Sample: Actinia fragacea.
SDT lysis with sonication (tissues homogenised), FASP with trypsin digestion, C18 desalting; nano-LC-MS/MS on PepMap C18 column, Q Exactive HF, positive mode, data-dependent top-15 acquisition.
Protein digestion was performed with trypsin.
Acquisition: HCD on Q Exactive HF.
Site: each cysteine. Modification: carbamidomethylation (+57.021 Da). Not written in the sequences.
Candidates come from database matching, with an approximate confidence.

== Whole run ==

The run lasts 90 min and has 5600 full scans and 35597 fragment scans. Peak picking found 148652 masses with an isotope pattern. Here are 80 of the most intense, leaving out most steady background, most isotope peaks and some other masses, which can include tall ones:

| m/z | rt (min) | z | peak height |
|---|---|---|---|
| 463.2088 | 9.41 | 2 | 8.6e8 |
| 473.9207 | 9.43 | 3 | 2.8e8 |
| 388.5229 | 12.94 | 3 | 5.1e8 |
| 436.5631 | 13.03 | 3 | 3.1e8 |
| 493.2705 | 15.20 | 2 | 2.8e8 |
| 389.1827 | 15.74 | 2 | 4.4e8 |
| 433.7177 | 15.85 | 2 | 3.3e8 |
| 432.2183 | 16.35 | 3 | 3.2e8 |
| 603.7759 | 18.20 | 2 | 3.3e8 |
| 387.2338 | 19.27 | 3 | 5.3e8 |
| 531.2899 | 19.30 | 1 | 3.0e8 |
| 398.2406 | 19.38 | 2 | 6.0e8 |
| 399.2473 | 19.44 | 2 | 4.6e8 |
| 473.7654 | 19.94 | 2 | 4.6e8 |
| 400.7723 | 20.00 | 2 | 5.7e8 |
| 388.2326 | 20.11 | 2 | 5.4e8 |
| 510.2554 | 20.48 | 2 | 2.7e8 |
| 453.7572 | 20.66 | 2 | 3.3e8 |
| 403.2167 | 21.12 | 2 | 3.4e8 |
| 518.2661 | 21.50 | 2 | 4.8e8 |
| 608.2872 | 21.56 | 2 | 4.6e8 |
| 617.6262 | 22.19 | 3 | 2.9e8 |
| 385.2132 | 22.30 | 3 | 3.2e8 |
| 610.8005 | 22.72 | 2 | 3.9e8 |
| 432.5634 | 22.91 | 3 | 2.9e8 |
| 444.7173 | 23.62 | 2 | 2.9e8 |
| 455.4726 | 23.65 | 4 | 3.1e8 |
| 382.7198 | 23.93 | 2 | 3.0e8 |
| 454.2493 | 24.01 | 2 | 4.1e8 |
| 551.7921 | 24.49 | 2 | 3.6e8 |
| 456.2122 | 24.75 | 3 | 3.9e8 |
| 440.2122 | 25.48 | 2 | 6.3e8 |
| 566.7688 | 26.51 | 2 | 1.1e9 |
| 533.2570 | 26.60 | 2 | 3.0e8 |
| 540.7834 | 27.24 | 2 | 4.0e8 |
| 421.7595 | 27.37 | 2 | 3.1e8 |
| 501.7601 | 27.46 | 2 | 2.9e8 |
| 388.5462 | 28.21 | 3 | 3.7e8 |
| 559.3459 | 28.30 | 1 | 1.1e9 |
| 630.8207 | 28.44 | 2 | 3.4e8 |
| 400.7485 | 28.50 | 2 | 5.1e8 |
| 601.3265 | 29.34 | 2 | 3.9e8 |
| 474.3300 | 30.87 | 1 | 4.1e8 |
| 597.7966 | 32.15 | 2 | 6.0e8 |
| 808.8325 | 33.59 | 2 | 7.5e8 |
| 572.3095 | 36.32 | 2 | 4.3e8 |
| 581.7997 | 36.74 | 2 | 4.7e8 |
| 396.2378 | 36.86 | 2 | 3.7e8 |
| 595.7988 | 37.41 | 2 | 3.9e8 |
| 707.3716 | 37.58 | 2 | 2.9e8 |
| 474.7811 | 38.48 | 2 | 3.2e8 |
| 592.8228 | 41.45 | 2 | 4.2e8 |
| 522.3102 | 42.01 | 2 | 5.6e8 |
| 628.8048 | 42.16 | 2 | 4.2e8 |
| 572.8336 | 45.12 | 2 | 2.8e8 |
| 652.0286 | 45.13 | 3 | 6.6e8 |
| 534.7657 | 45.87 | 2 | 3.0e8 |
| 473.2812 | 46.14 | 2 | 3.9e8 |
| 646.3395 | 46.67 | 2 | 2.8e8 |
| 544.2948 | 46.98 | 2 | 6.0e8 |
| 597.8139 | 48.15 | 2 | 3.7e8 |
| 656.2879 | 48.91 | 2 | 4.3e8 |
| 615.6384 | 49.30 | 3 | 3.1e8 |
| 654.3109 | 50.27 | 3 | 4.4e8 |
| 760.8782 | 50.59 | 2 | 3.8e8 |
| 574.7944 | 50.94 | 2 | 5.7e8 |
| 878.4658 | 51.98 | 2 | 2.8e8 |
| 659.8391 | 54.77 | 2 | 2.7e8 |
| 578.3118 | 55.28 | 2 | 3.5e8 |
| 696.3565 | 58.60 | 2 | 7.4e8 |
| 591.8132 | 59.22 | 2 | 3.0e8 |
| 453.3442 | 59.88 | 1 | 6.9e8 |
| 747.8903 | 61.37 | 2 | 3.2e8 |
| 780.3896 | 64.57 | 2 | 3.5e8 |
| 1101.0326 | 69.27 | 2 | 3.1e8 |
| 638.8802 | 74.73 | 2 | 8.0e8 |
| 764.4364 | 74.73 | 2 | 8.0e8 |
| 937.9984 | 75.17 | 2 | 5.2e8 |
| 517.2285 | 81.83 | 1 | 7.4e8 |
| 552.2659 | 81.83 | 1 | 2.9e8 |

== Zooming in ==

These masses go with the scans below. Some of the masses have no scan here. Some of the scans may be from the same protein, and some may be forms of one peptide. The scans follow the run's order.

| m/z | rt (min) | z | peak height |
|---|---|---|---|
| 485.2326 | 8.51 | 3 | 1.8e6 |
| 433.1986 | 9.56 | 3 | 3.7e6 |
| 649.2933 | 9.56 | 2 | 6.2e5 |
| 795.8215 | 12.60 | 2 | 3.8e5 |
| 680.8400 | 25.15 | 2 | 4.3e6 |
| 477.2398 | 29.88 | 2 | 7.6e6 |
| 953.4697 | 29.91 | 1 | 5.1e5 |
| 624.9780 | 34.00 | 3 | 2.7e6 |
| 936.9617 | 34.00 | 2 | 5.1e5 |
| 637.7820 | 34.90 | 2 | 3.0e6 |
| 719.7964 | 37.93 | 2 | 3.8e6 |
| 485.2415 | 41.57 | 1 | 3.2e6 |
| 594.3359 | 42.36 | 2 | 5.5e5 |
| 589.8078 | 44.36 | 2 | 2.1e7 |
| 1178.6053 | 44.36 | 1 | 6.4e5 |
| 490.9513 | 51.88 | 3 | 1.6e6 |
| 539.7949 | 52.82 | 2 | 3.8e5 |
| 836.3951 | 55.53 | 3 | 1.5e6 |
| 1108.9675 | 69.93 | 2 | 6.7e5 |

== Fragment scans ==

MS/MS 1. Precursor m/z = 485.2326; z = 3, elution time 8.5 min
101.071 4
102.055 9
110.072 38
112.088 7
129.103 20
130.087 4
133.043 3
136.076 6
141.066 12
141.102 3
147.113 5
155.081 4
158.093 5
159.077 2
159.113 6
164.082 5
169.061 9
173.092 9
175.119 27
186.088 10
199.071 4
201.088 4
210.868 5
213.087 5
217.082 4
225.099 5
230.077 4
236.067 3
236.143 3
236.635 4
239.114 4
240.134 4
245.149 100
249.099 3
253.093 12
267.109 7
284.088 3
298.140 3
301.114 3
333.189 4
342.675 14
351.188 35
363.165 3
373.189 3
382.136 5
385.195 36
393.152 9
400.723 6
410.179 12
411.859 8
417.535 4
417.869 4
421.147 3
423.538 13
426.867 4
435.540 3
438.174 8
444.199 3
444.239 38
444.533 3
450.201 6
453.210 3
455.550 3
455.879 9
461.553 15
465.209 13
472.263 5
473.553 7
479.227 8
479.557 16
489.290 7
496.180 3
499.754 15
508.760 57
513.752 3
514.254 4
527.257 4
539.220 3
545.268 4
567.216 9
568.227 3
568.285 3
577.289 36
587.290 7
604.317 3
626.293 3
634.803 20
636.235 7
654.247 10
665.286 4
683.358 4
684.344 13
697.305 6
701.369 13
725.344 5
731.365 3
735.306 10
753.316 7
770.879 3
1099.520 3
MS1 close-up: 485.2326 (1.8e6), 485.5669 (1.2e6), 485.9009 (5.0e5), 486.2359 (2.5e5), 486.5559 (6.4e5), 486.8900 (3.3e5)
Matches:
1. ANDHESVPDASRR | very strong
Fragment annotation: E immonium = 102.055, H immonium = 110.072, R-NH3 immonium = 112.088, internal AS-H2O = 141.066, a2 = 158.093, internal AS = 159.077, b2-NH3 = 169.061, y1 = 175.119, b2 = 186.088, internal ES-H2O = 199.071, internal PD = 213.087, internal ES = 217.082, internal DH-CO = 225.099, internal ND = 230.077, y4-H2O²⁺ = 236.143, y4-NH3²⁺ = 236.635, internal HE-CO = 239.114, y4²⁺ = 245.149, internal HE-H2O = 249.099, internal DH = 253.093, internal HE = 267.109, b3-NH3 = 284.088, b3 = 301.114, y6-NH3²⁺ = 342.675, y6²⁺ = 351.188, internal DHE = 382.136, y10³⁺ = 385.195, y7²⁺ = 400.723, a4 = 410.179, b4-NH3 = 421.147, y11³⁺ = 423.538, b4 = 438.174, y8²⁺ = 444.239, internal HESV = 453.210, y12³⁺ = 461.553, y4-NH3 = 472.263, p-H2O³⁺ = 479.227, p-NH3³⁺ = 479.557, y4 = 489.290, internal NDHE = 496.180, y9-H2O²⁺ = 499.754, y9²⁺ = 508.760, internal PDASR = 527.257, a5 = 539.220, b5 = 567.216, y10-H2O²⁺ = 568.285, y10²⁺ = 577.289, y5-NH3 = 587.290, y5 = 604.317, y11-NH3²⁺ = 626.293, y11²⁺ = 634.803, b6-H2O = 636.235, b6 = 654.247, y6-H2O = 683.358, y6-NH3 = 684.344, y6 = 701.369, b7-H2O = 735.306, b7 = 753.316

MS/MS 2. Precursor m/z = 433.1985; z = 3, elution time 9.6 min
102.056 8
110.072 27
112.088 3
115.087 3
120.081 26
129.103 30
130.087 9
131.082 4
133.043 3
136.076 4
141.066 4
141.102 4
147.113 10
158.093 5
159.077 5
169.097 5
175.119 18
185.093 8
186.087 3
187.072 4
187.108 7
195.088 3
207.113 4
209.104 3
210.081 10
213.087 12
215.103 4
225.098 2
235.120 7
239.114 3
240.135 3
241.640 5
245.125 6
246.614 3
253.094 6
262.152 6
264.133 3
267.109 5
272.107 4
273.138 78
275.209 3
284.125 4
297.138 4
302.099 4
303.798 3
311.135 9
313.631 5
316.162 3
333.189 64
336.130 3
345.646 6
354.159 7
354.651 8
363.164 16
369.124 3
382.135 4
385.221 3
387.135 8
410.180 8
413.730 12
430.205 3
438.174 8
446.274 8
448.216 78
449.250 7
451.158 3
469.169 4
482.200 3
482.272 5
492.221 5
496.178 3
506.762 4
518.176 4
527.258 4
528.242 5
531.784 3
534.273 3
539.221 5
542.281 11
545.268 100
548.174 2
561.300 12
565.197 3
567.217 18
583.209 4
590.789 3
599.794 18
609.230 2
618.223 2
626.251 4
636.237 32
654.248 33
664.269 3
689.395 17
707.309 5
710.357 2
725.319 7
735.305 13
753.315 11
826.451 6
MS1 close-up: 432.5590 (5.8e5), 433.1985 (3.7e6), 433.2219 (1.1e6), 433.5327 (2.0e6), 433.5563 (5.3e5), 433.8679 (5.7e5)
Compared with scan 1, this peptide measures about 156.10 Da lighter. The peaks in common include scan 1's b2, b4, b5, b6, b7 and y1. Moved by the same mass, divided by the ion's charge: scan 1's y4 to 333.189 (y3 here), y5 to 448.216 (y4 here), y6 to 545.268 (y5 here), y6²⁺ to 273.138 (y5²⁺ here).
Matches:
1. ANDHESVPDASR | very strong
Fragment annotation: E immonium = 102.056, H immonium = 110.072, R-NH3 immonium = 112.088, internal AS-CO = 131.082, internal AS-H2O = 141.066, a2 = 158.093, internal AS = 159.077, internal SV-H2O = 169.097, y1 = 175.119, internal PD-CO = 185.093, b2 = 186.087, internal DA = 187.072, internal SV = 187.108, internal PD = 213.087, internal DH-CO = 225.098, internal HE-CO = 239.114, y2-NH3 = 245.125, internal DH = 253.094, y2 = 262.152, y5-H2O²⁺ = 264.133, internal HE = 267.109, y5²⁺ = 273.138, internal PDA = 284.125, y3-NH3 = 316.162, y3 = 333.189, internal DHE = 382.135, a4 = 410.180, y4-H2O = 430.205, b4 = 438.174, y4 = 448.216, internal DHES = 469.169, internal NDHE = 496.178, y5-H2O = 527.258, y5-NH3 = 528.242, a5 = 539.221, y5 = 545.268, b5 = 567.217, a6 = 626.251, b6-H2O = 636.237, b6 = 654.248, a7 = 725.319, b7-H2O = 735.305, b7 = 753.315

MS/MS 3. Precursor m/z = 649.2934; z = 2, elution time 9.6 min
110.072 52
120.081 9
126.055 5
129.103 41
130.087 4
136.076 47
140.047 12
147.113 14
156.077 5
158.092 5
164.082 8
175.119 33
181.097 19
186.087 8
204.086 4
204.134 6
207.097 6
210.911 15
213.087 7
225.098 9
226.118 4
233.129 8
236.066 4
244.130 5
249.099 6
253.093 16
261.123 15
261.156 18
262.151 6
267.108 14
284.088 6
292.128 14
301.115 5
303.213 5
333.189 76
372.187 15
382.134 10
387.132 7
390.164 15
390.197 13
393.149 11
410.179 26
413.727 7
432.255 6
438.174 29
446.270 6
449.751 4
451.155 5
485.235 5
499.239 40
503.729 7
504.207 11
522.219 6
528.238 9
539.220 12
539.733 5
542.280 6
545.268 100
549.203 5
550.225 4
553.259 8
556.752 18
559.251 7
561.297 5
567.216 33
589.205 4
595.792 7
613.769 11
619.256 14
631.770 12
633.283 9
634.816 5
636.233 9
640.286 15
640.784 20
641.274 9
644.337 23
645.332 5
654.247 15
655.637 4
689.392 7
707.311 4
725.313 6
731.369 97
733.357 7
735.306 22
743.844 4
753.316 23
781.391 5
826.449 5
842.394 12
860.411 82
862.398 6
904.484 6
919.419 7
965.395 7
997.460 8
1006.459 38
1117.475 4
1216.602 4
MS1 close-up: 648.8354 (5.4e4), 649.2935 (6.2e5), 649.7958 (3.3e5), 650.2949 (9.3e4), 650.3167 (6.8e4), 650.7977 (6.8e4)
Same neutral mass as scan 2, in a different charge state and at about the same time. Recurring here: that scan's b4, b5, b6, b7, y1, y2, y3 and y5.
Matches:
1. ANDHESVPDASR | very strong
Fragment annotation: H immonium = 110.072, a2 = 158.092, y1 = 175.119, b2 = 186.087, internal PD = 213.087, internal DH-CO = 225.098, internal HE-H2O = 249.099, internal DH = 253.093, y2 = 262.151, internal HE = 267.108, b3-NH3 = 284.088, b3 = 301.115, y3 = 333.189, internal DHE = 382.134, a4 = 410.179, b4 = 438.174, y9²⁺ = 499.239, y5-NH3 = 528.238, a5 = 539.220, y5 = 545.268, b5-H2O = 549.203, y10²⁺ = 556.752, b5 = 567.216, y11²⁺ = 613.769, b6-H2O = 636.233, p-H2O²⁺ = 640.286, p-NH3²⁺ = 640.784, y6 = 644.337, b6 = 654.247, y7 = 731.369, b7-H2O = 735.306, b7 = 753.316, y8-H2O = 842.394, y8 = 860.411, b9 = 965.395

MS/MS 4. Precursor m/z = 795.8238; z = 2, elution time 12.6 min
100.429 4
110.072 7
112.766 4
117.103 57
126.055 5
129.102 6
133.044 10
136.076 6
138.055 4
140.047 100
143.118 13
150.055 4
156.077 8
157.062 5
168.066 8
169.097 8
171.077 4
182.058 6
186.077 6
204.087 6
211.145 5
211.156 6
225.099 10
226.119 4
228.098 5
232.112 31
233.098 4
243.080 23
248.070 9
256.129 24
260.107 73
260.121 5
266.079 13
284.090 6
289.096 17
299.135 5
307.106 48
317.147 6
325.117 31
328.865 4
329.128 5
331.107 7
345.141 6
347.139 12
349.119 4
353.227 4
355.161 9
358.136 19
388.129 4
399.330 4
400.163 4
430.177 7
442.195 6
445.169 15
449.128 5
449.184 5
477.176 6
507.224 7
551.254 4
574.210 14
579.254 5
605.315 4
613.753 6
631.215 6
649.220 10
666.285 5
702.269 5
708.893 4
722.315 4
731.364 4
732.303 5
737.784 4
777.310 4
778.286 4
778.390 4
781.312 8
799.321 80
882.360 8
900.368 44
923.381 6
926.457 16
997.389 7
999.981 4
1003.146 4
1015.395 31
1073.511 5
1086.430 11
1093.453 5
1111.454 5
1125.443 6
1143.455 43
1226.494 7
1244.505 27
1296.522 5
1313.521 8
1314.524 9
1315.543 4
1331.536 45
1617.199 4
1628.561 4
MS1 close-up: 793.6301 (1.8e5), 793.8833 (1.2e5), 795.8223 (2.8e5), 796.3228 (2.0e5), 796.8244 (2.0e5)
Matches:
1. VCSTGADTPQESHSD | very strong
Fragment annotation: H immonium = 110.072, C(cam) immonium = 133.044, internal SH = 225.099, internal PQ = 226.119, a2 = 232.112, internal CS = 248.070, b2 = 260.107, internal STGA = 317.147, b3-H2O = 329.128, internal CST-H2O = 331.107, internal QES = 345.141, b3 = 347.139, internal CST = 349.119, internal PQE = 355.161, y3 = 358.136, y7²⁺ = 400.163, b4-H2O = 430.177, internal DTPQ = 442.195, y4 = 445.169, y5 = 574.210, internal PQESH = 579.254, y12-H2O²⁺ = 613.753, internal PQESHS = 666.285, y6 = 702.269, y7-H2O = 781.312, y7 = 799.321, y8-H2O = 882.360, y8 = 900.368, y9-H2O = 997.389, y9 = 1015.395, y10 = 1086.430, y11-H2O = 1125.443, y11 = 1143.455, y12-H2O = 1226.494, y12 = 1244.505, y13-H2O = 1313.521, y13-H2O isotope = 1314.524, y13 = 1331.536

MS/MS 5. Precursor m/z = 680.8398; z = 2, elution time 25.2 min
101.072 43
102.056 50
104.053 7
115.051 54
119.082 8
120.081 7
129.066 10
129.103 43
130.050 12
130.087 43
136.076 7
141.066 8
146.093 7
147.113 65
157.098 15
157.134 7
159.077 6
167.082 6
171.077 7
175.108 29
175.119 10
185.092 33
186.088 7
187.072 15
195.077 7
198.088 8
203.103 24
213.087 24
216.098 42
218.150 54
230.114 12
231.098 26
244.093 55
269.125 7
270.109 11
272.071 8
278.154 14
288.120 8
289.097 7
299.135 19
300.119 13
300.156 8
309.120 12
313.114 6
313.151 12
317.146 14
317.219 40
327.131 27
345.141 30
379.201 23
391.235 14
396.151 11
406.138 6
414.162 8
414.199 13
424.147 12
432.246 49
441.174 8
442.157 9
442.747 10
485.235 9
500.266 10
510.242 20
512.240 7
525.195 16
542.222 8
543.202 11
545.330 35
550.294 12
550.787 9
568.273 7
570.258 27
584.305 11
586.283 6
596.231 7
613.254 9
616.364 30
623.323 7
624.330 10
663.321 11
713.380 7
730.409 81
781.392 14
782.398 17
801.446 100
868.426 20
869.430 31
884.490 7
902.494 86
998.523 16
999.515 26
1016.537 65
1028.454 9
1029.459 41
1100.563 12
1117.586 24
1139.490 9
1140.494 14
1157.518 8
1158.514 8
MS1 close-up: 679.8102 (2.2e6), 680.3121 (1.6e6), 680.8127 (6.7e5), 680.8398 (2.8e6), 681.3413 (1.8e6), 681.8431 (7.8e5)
Matches:
1. GGETNTANALDVAK | very strong
Fragment annotation: E immonium = 102.056, b2 = 115.051, y1-H2O = 129.103, y1-NH3 = 130.087, y1 = 147.113, internal GE-CO = 159.077, internal AN = 186.088, internal GE = 187.072, internal ET-H2O = 213.087, a3 = 216.098, y2 = 218.150, internal ET = 231.098, b3 = 244.093, internal GET-H2O = 270.109, internal GET = 288.120, internal ALD = 300.156, a4 = 317.146, y3 = 317.219, b4-H2O = 327.131, b4 = 345.141, internal NALD = 414.199, y4 = 432.246, b5-H2O = 441.174, b5-NH3 = 442.157, y9-H2O²⁺ = 442.747, b6-H2O = 542.222, b6-NH3 = 543.202, y5 = 545.330, y11-H2O²⁺ = 550.294, y11-NH3²⁺ = 550.787, b7-H2O = 613.254, y6 = 616.364, y7-NH3 = 713.380, y7 = 730.409, y8 = 801.446, y9-H2O = 884.490, y9 = 902.494, y10-H2O = 998.523, y10-NH3 = 999.515, y10 = 1016.537, y11-NH3 = 1100.563, y11 = 1117.586
Further peaks fit a co-eluting peptide: TTQCSGTIMTMK (2+), giving b2 = 203.103, y2 = 278.154, y3 = 379.201, y4 = 510.242, y5 = 623.323, y7 = 781.392, y8 = 868.426, y9 = 1028.454

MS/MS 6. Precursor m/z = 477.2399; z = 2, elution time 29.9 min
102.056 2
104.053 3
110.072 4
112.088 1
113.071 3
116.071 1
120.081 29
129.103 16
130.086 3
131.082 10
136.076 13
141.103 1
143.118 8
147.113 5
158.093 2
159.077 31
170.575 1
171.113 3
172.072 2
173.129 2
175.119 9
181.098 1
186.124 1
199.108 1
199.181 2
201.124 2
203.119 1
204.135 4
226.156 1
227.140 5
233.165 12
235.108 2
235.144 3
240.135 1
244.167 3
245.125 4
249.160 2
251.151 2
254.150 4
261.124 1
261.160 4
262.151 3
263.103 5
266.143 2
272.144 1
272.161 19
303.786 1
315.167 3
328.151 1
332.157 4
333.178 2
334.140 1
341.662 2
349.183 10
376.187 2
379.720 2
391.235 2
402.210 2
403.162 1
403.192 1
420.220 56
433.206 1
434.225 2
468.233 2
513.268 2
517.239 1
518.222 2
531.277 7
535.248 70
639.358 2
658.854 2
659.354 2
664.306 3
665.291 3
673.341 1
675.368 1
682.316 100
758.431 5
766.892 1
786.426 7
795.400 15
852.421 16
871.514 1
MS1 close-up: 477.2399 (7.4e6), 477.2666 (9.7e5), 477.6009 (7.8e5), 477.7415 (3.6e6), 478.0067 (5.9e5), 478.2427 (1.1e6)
Matches:
1. TGLFDASSR | very strong
Fragment annotation: R-NH3 immonium = 112.088, F immonium = 120.081, a2 = 131.082, internal GL-CO = 143.118, y1-NH3 = 158.093, b2 = 159.077, internal GL = 171.113, y1 = 175.119, internal LF-CO = 233.165, internal FD-CO = 235.108, a3 = 244.167, y2-NH3 = 245.125, b3-H2O = 254.150, internal LF = 261.160, y2 = 262.151, internal FD = 263.103, b3 = 272.161, y3-NH3 = 332.157, internal FDA = 334.140, y6²⁺ = 341.662, y3 = 349.183, internal LFD = 376.187, y4-H2O = 402.210, y4-NH3 = 403.192, y4 = 420.220, internal GLFD = 433.206, p-H2O²⁺ = 468.233, y5-H2O = 517.239, y5-NH3 = 518.222, y5 = 535.248, y6-H2O = 664.306, y6-NH3 = 665.291, y6 = 682.316, y7 = 795.400, y8 = 852.421
Further peaks fit a co-eluting peptide: LSNRPAFLPTEGK (3+), giving y1 = 147.113, b2 = 201.124, y2 = 204.135, b3 = 315.167, y3 = 333.178, y4 = 434.225, y5 = 531.277, b6 = 639.358, b7 = 786.426

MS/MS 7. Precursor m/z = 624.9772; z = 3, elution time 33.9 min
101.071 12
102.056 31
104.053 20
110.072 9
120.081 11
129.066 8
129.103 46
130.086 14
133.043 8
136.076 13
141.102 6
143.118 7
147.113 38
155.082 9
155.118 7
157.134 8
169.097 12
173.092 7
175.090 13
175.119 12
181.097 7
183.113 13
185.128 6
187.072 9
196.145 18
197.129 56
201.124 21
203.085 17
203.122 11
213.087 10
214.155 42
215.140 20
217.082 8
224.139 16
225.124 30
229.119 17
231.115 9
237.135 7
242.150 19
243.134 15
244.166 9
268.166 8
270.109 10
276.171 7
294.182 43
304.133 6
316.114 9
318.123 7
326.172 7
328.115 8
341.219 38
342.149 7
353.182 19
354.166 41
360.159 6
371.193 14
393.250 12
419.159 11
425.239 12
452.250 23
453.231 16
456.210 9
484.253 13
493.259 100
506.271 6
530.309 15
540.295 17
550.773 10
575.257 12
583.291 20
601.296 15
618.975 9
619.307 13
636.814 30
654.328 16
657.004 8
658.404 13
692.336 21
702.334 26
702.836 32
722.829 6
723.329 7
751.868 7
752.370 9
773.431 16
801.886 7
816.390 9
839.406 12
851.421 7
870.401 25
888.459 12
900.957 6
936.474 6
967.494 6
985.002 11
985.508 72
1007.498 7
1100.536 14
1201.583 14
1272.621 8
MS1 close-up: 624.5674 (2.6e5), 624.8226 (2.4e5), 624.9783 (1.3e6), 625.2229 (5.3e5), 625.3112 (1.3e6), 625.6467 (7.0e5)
Matches: unassigned

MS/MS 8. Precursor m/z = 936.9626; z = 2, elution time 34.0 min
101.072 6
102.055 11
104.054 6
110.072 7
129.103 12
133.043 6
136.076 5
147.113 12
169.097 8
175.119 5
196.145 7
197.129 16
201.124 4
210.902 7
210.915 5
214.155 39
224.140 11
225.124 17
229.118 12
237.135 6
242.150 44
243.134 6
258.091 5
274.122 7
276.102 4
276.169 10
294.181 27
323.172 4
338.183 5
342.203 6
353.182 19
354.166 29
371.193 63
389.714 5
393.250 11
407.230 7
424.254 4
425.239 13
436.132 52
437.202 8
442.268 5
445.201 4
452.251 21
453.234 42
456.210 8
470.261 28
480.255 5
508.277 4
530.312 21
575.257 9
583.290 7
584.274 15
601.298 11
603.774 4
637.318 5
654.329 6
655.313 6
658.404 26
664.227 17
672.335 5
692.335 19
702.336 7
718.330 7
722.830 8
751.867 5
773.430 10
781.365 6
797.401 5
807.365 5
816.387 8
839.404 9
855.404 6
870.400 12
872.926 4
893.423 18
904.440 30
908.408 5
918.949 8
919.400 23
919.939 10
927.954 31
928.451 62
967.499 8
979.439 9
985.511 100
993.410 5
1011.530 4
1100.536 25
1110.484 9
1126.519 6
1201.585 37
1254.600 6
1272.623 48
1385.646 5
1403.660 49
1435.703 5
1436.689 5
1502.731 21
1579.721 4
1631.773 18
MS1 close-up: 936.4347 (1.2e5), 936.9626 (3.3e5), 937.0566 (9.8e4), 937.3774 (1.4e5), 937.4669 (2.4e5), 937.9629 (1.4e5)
Matches: no reliable match

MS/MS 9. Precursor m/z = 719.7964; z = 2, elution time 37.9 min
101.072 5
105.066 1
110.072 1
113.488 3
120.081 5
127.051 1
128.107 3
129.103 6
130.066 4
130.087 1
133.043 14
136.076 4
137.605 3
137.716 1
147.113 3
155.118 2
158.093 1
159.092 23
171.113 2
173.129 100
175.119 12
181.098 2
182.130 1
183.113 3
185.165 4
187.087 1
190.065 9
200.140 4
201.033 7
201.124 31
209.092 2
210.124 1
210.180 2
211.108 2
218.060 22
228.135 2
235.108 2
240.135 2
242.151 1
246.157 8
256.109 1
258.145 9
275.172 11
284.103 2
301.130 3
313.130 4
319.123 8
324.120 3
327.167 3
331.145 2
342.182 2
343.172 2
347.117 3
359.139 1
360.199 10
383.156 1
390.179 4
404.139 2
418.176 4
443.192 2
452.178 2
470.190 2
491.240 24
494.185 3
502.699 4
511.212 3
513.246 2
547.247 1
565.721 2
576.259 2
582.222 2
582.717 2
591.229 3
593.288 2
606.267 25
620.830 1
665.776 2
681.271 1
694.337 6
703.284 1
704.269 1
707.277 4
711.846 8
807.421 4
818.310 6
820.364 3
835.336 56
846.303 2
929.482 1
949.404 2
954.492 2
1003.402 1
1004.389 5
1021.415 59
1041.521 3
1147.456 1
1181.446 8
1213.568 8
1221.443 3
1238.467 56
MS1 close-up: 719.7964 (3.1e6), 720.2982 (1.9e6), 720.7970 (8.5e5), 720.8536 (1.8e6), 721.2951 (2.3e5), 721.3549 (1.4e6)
Matches:
1. SIGCWNDDMNAR | very strong
Fragment annotation: C(cam) immonium = 133.043, y1-NH3 = 158.093, W immonium = 159.092, internal IG = 171.113, a2 = 173.129, y1 = 175.119, b2-H2O = 183.113, internal GC-CO = 190.065, b2 = 201.124, internal GC = 218.060, b3-H2O = 240.135, y2 = 246.157, b3 = 258.145, internal WN = 301.130, internal CW-CO = 319.123, internal IGC = 331.145, y3-NH3 = 343.172, internal CW = 347.117, y3 = 360.199, a4 = 390.179, internal GCW = 404.139, b4 = 418.176, y4 = 491.240, y8-NH3²⁺ = 502.699, y8²⁺ = 511.212, y9-H2O²⁺ = 582.222, y9-NH3²⁺ = 582.717, y9²⁺ = 591.229, y5 = 606.267, y6-H2O = 703.284, y6-NH3 = 704.269, y7-NH3 = 818.310, y7 = 835.336, y8-H2O = 1003.402, y8-NH3 = 1004.389, y8 = 1021.415, y9 = 1181.446, y10-NH3 = 1221.443, y10 = 1238.467

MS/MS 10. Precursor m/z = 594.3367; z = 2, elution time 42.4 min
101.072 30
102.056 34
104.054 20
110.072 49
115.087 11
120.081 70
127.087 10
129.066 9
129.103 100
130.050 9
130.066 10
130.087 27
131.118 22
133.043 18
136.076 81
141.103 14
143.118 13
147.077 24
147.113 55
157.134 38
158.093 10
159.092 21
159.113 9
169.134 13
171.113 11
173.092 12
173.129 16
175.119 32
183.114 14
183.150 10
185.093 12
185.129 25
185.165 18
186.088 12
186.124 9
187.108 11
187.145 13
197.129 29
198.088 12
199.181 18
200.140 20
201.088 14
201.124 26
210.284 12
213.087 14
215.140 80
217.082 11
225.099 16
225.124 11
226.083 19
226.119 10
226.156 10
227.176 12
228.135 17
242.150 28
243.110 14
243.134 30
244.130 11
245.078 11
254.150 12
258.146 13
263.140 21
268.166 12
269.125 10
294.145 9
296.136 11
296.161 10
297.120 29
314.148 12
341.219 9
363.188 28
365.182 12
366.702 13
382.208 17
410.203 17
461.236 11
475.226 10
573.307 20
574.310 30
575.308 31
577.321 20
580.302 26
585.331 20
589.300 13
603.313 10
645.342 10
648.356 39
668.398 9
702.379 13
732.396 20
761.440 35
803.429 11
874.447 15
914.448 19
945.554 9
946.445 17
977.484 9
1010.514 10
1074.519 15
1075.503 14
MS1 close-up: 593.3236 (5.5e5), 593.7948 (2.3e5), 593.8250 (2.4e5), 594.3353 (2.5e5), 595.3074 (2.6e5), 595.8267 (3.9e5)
Matches:
1. QNALLATISEK | very strong
Fragment annotation: a1 = 101.072, E immonium = 102.056, y1-H2O = 129.103, y1-NH3 = 130.087, y1 = 147.113, b2-H2O = 225.099, b2-NH3 = 226.083, b2 = 243.110, y2-H2O = 258.146, b3-H2O = 296.136, b3-NH3 = 297.120, b3 = 314.148, y3 = 363.188, b4-NH3 = 410.203, y5 = 577.321, p-H2O²⁺ = 585.331, y6 = 648.356, y7 = 761.440, y9 = 945.554

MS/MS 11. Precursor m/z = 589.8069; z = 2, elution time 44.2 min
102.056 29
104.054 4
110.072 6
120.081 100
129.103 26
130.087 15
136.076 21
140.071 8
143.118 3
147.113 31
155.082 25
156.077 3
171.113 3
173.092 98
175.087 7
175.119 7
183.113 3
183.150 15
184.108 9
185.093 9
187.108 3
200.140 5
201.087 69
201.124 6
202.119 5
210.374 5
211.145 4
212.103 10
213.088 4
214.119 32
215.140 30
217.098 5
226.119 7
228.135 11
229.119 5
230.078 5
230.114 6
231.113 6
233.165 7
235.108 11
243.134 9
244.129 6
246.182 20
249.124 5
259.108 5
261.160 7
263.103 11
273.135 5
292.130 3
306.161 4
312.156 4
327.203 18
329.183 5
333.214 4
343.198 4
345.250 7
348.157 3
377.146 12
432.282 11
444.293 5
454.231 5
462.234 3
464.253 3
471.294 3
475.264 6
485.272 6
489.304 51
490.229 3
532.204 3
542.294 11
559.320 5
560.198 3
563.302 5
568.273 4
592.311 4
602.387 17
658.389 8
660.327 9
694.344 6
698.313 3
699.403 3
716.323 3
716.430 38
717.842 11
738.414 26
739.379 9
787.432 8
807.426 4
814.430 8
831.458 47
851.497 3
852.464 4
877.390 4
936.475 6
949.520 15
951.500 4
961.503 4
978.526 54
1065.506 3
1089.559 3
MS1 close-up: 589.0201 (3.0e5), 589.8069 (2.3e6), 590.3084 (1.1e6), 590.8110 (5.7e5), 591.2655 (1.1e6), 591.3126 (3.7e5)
Matches:
1. AEFDNLGSVVK | very strong
Fragment annotation: E immonium = 102.056, F immonium = 120.081, y1-H2O = 129.103, y1-NH3 = 130.087, internal LG-CO = 143.118, y1 = 147.113, internal LG = 171.113, a2 = 173.092, internal SV = 187.108, internal NL-CO = 200.140, b2 = 201.087, internal GSV-H2O = 226.119, internal NL = 228.135, internal DN = 230.078, internal FD-CO = 235.108, internal GSV = 244.129, y2 = 246.182, internal FD = 263.103, internal GSVV = 343.198, y3 = 345.250, b3 = 348.157, internal FDN = 377.146, y4 = 432.282, y5-H2O = 471.294, y5 = 489.304, internal FDNL = 490.229, b5-NH3 = 560.198, y6 = 602.387, y7-NH3 = 699.403, y7 = 716.430, y8-NH3 = 814.430, y8 = 831.458, y9-NH3 = 961.503, y9 = 978.526, y10-H2O = 1089.559

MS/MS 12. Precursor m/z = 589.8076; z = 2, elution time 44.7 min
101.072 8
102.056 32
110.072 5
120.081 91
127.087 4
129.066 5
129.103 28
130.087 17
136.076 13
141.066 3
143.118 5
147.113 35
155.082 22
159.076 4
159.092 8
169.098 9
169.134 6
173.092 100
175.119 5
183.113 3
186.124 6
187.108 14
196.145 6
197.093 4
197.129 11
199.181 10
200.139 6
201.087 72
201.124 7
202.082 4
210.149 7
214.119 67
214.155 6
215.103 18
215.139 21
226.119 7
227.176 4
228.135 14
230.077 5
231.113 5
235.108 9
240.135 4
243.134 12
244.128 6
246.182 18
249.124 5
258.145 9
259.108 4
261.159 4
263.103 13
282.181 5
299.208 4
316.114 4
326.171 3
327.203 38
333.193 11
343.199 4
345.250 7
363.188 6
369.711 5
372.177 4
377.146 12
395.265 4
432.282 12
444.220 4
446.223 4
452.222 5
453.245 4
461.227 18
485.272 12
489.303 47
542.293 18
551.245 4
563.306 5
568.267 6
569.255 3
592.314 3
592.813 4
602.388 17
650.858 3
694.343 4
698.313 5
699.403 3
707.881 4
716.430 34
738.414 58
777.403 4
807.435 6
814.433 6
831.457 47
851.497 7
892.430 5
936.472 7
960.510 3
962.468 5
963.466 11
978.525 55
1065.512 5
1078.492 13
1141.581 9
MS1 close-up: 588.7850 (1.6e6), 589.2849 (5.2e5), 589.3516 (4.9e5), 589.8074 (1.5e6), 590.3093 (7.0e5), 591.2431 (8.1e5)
The same precursor as scan 11. Recurring here: scan 11's y2, y3, y4, y5, y6, y7, y8 and y9.
Matches:
1. AEFDNLGSVVK | very strong
Fragment annotation: E immonium = 102.056, F immonium = 120.081, y1-H2O = 129.103, y1-NH3 = 130.087, y1 = 147.113, internal SV-H2O = 169.098, a2 = 173.092, internal SV = 187.108, internal NL-CO = 200.139, b2 = 201.087, internal DN-CO = 202.082, internal GSV-H2O = 226.119, internal NL = 228.135, internal DN = 230.077, internal FD-CO = 235.108, internal LGS-H2O = 240.135, internal GSV = 244.128, y2 = 246.182, internal LGS = 258.145, internal FD = 263.103, internal GSVV = 343.199, y3 = 345.250, internal FDN = 377.146, y4 = 432.282, y5 = 489.303, y6 = 602.388, y7-NH3 = 699.403, y7 = 716.430, y8-NH3 = 814.433, y8 = 831.457, y9-H2O = 960.510, y9 = 978.525

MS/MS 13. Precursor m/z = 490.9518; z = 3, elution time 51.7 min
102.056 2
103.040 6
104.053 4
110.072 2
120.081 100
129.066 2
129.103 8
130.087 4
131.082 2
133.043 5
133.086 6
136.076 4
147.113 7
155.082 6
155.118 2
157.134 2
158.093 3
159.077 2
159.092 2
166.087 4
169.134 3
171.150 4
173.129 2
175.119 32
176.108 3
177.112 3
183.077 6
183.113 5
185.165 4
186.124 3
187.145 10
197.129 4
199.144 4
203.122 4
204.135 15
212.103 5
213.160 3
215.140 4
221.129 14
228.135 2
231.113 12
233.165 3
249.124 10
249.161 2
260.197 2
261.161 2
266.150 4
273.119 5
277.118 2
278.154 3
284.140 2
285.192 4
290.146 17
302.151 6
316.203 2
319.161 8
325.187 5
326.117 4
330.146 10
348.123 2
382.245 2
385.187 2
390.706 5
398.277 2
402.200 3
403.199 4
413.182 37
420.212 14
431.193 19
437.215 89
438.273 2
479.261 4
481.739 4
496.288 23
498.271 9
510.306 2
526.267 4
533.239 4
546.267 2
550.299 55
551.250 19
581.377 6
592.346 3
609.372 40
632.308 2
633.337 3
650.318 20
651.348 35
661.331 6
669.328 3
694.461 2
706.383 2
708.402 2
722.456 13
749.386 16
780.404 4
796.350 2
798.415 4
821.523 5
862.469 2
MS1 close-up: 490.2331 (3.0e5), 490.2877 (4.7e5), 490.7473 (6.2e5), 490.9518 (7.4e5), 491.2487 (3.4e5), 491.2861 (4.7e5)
Matches:
1. KGVPNILVVMTDGK | very strong
Fragment annotation: M immonium = 104.053, y1-H2O = 129.103, y1-NH3 = 130.087, y1 = 147.113, b4-NH3²⁺ = 183.113, b2 = 186.124, y2 = 204.135, b3 = 285.192, y3 = 319.161, internal PNI = 325.187, internal MTD = 348.123, b4 = 382.245, y4-H2O = 402.200, y4 = 420.212, internal PNIL = 438.273, b5-NH3 = 479.261, b5 = 496.288, y5-H2O = 533.239, y5 = 551.250, a6 = 581.377, b6-NH3 = 592.346, b6 = 609.372, y6-H2O = 632.308, y6 = 650.318, a7 = 694.461, b7 = 722.456, y7 = 749.386, b8 = 821.523, y8 = 862.469

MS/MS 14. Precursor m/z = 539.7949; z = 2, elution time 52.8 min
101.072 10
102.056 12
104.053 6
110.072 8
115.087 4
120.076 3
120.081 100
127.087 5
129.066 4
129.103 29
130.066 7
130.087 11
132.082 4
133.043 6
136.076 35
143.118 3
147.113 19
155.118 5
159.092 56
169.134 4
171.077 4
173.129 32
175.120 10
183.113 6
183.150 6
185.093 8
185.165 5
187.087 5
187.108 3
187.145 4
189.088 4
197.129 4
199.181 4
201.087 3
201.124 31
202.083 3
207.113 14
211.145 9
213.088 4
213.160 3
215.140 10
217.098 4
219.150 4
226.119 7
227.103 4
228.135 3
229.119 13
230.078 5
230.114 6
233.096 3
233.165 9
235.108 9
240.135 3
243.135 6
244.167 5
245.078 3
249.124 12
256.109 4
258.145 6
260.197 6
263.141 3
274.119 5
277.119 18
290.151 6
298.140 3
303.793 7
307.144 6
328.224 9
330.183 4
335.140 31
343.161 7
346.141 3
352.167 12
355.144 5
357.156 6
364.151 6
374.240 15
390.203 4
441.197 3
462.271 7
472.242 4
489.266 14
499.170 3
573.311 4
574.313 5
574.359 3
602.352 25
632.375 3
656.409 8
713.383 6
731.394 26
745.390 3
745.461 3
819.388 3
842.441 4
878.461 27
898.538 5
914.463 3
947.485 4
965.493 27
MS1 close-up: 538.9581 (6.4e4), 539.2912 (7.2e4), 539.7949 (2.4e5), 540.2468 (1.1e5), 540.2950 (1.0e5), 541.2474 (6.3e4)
Matches:
1. LSFEIDNLK | very strong
Fragment annotation: E immonium = 102.056, F immonium = 120.081, y1-H2O = 129.103, y1-NH3 = 130.087, y1 = 147.113, a2 = 173.129, b2-H2O = 183.113, b2 = 201.124, y2 = 260.197, b3-H2O = 330.183, internal IDN = 343.161, internal SFE-H2O = 346.141, internal SFE = 364.151, y3 = 374.240, internal FEI = 390.203, y4-NH3 = 472.242, y4 = 489.266, y5 = 602.352, y6-H2O = 713.383, y6 = 731.394, b7 = 819.388, y7 = 878.461, b8-H2O = 914.463, y8-H2O = 947.485, y8 = 965.493

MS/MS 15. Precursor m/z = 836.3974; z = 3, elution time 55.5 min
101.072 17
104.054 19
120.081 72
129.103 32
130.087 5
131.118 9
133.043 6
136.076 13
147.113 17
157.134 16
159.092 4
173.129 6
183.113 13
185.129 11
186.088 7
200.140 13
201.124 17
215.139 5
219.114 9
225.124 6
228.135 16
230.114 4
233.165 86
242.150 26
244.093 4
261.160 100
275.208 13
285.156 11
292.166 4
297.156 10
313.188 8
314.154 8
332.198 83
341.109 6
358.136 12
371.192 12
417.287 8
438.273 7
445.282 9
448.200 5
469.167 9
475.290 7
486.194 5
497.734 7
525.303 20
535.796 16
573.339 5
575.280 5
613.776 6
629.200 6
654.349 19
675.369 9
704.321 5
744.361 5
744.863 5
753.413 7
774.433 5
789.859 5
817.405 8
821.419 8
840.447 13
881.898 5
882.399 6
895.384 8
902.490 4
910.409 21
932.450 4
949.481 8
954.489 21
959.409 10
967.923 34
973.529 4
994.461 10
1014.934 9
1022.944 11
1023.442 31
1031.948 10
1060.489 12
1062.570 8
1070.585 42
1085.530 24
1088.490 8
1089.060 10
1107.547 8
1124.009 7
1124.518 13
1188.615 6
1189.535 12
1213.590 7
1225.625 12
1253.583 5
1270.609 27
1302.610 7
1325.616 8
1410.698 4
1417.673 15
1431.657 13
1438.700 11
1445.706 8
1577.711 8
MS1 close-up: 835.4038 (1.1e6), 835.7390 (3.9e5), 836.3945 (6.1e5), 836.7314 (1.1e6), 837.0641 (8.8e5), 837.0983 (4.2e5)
Matches:
1. LFALQN(deam)GGQCFGQMNSVESYKK | very strong
Fragment annotation: Q immonium = 101.072, M immonium = 104.054, F immonium = 120.081, y1-H2O = 129.103, y1-NH3 = 130.087, C(cam) immonium = 133.043, Y immonium = 136.076, y1 = 147.113, internal AL-CO = 157.134, internal AL = 185.129, internal GQ = 186.088, internal FA = 219.114, a2 = 233.165, internal LQ = 242.150, internal QN(deam) = 244.093, b2 = 261.160, y2 = 275.208, internal YK = 292.166, internal ALQ = 313.188, b3 = 332.198, internal QN(deam)GG = 358.136, a4 = 417.287, y3 = 438.273, b4 = 445.282, y4 = 525.303, b5 = 573.339, y5 = 654.349, y6 = 753.413, y7 = 840.447, y15²⁺ = 881.898, y15²⁺ isotope = 882.399, y16²⁺ = 910.409, y8 = 954.489, y17-NH3²⁺ = 959.409, y17²⁺ = 967.923, y18-H2O²⁺ = 1022.944, y18-NH3²⁺ = 1023.442, y18²⁺ = 1031.948, y9 = 1085.530, y19²⁺ = 1088.490, y20²⁺ = 1124.009, y20²⁺ isotope = 1124.518, y10 = 1213.590, y11-NH3 = 1253.583, y11 = 1270.609, y12 = 1417.673, y13 = 1577.711

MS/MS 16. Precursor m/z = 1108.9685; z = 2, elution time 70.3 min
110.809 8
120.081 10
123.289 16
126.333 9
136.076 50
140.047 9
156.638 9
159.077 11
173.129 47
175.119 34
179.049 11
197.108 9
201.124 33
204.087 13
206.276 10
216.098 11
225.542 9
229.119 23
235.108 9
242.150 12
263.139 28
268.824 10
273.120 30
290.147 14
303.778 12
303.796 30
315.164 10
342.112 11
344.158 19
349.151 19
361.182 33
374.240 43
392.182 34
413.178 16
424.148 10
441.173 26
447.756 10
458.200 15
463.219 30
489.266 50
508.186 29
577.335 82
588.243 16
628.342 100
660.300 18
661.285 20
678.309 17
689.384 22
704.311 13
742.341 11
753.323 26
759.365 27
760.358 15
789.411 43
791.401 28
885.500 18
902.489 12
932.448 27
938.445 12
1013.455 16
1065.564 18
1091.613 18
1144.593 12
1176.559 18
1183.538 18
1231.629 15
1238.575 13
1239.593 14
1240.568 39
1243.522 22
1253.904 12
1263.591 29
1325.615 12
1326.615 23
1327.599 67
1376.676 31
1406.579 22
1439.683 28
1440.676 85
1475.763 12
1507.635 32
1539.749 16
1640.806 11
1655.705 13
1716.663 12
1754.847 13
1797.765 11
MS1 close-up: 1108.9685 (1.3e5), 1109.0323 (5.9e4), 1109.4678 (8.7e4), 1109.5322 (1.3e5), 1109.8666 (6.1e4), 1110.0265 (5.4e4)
Matches: not identified

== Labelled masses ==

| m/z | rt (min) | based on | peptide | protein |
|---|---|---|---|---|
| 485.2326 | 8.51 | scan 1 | ANDHESVPDASRR | Collagen alpha-1(XII) chain-like isoform X3 (A0A6P8HP21) |
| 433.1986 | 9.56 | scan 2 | ANDHESVPDASR | Collagen alpha-1(XII) chain-like isoform X3 (A0A6P8HP21) |
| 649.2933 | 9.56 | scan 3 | ANDHESVPDASR | Collagen alpha-1(XII) chain-like isoform X3 (A0A6P8HP21) |
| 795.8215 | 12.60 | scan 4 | VCSTGADTPQESHSD | Collagen alpha-1(XII) chain-like isoform X3 (A0A6P8HP21) |
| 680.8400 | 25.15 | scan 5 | GGETNTANALDVAK | Collagen alpha-1(XII) chain-like isoform X3 (A0A6P8HP21) |
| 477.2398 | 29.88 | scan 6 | TGLFDASSR | Collagen alpha-1(XII) chain-like isoform X3 (A0A6P8HP21) |
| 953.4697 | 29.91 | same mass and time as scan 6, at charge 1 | TGLFDASSR | Collagen alpha-1(XII) chain-like isoform X3 (A0A6P8HP21) |
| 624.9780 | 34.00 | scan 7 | unknown | - |
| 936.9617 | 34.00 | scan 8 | unknown | - |
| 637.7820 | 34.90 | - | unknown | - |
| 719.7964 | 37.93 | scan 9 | SIGCWNDDMNAR | Collagen alpha-1(XII) chain-like isoform X3 (A0A6P8HP21) |
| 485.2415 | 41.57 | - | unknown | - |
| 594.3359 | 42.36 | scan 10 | QNALLATISEK | ELKS/Rab6-interacting/CAST family member 1-like (A0A6P8ITP6) |
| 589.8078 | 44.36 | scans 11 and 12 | AEFDNLGSVVK | Collagen alpha-1(XII) chain-like isoform X3 (A0A6P8HP21) |
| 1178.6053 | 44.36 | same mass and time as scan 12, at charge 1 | AEFDNLGSVVK | Collagen alpha-1(XII) chain-like isoform X3 (A0A6P8HP21) |
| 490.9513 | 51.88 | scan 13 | KGVPNILVVMTDGK | Collagen alpha-1(XII) chain-like isoform X3 (A0A6P8HP21) |
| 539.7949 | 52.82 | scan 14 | LSFEIDNLK | ELKS/Rab6-interacting/CAST family member 1-like (A0A6P8ITP6) |
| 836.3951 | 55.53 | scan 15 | LFALQN(deam)GGQCFGQMNSVESYKK | Collagen alpha-1(XII) chain-like isoform X3 (A0A6P8HP21) |
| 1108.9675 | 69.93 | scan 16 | unknown | - |

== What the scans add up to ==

- Scans 1, 2, 3, 4, 5, 6, 9, 11, 12, 13 and 15: 9 peptides of Collagen alpha-1(XII) chain-like isoform X3 (LOC116294037, A0A6P8HP21, Actinia tenebrosa). These scans cover residues 175-186, 224-245, 541-563, 850-860, 987-1000, 1024-1036 and 1087-1101 of its 1310 residues.
- Scans 10 and 14: 2 peptides of ELKS/Rab6-interacting/CAST family member 1-like (LOC116304056, A0A6P8ITP6, Actinia tenebrosa). These scans cover residues 216-224 and 766-776 of its 934 residues.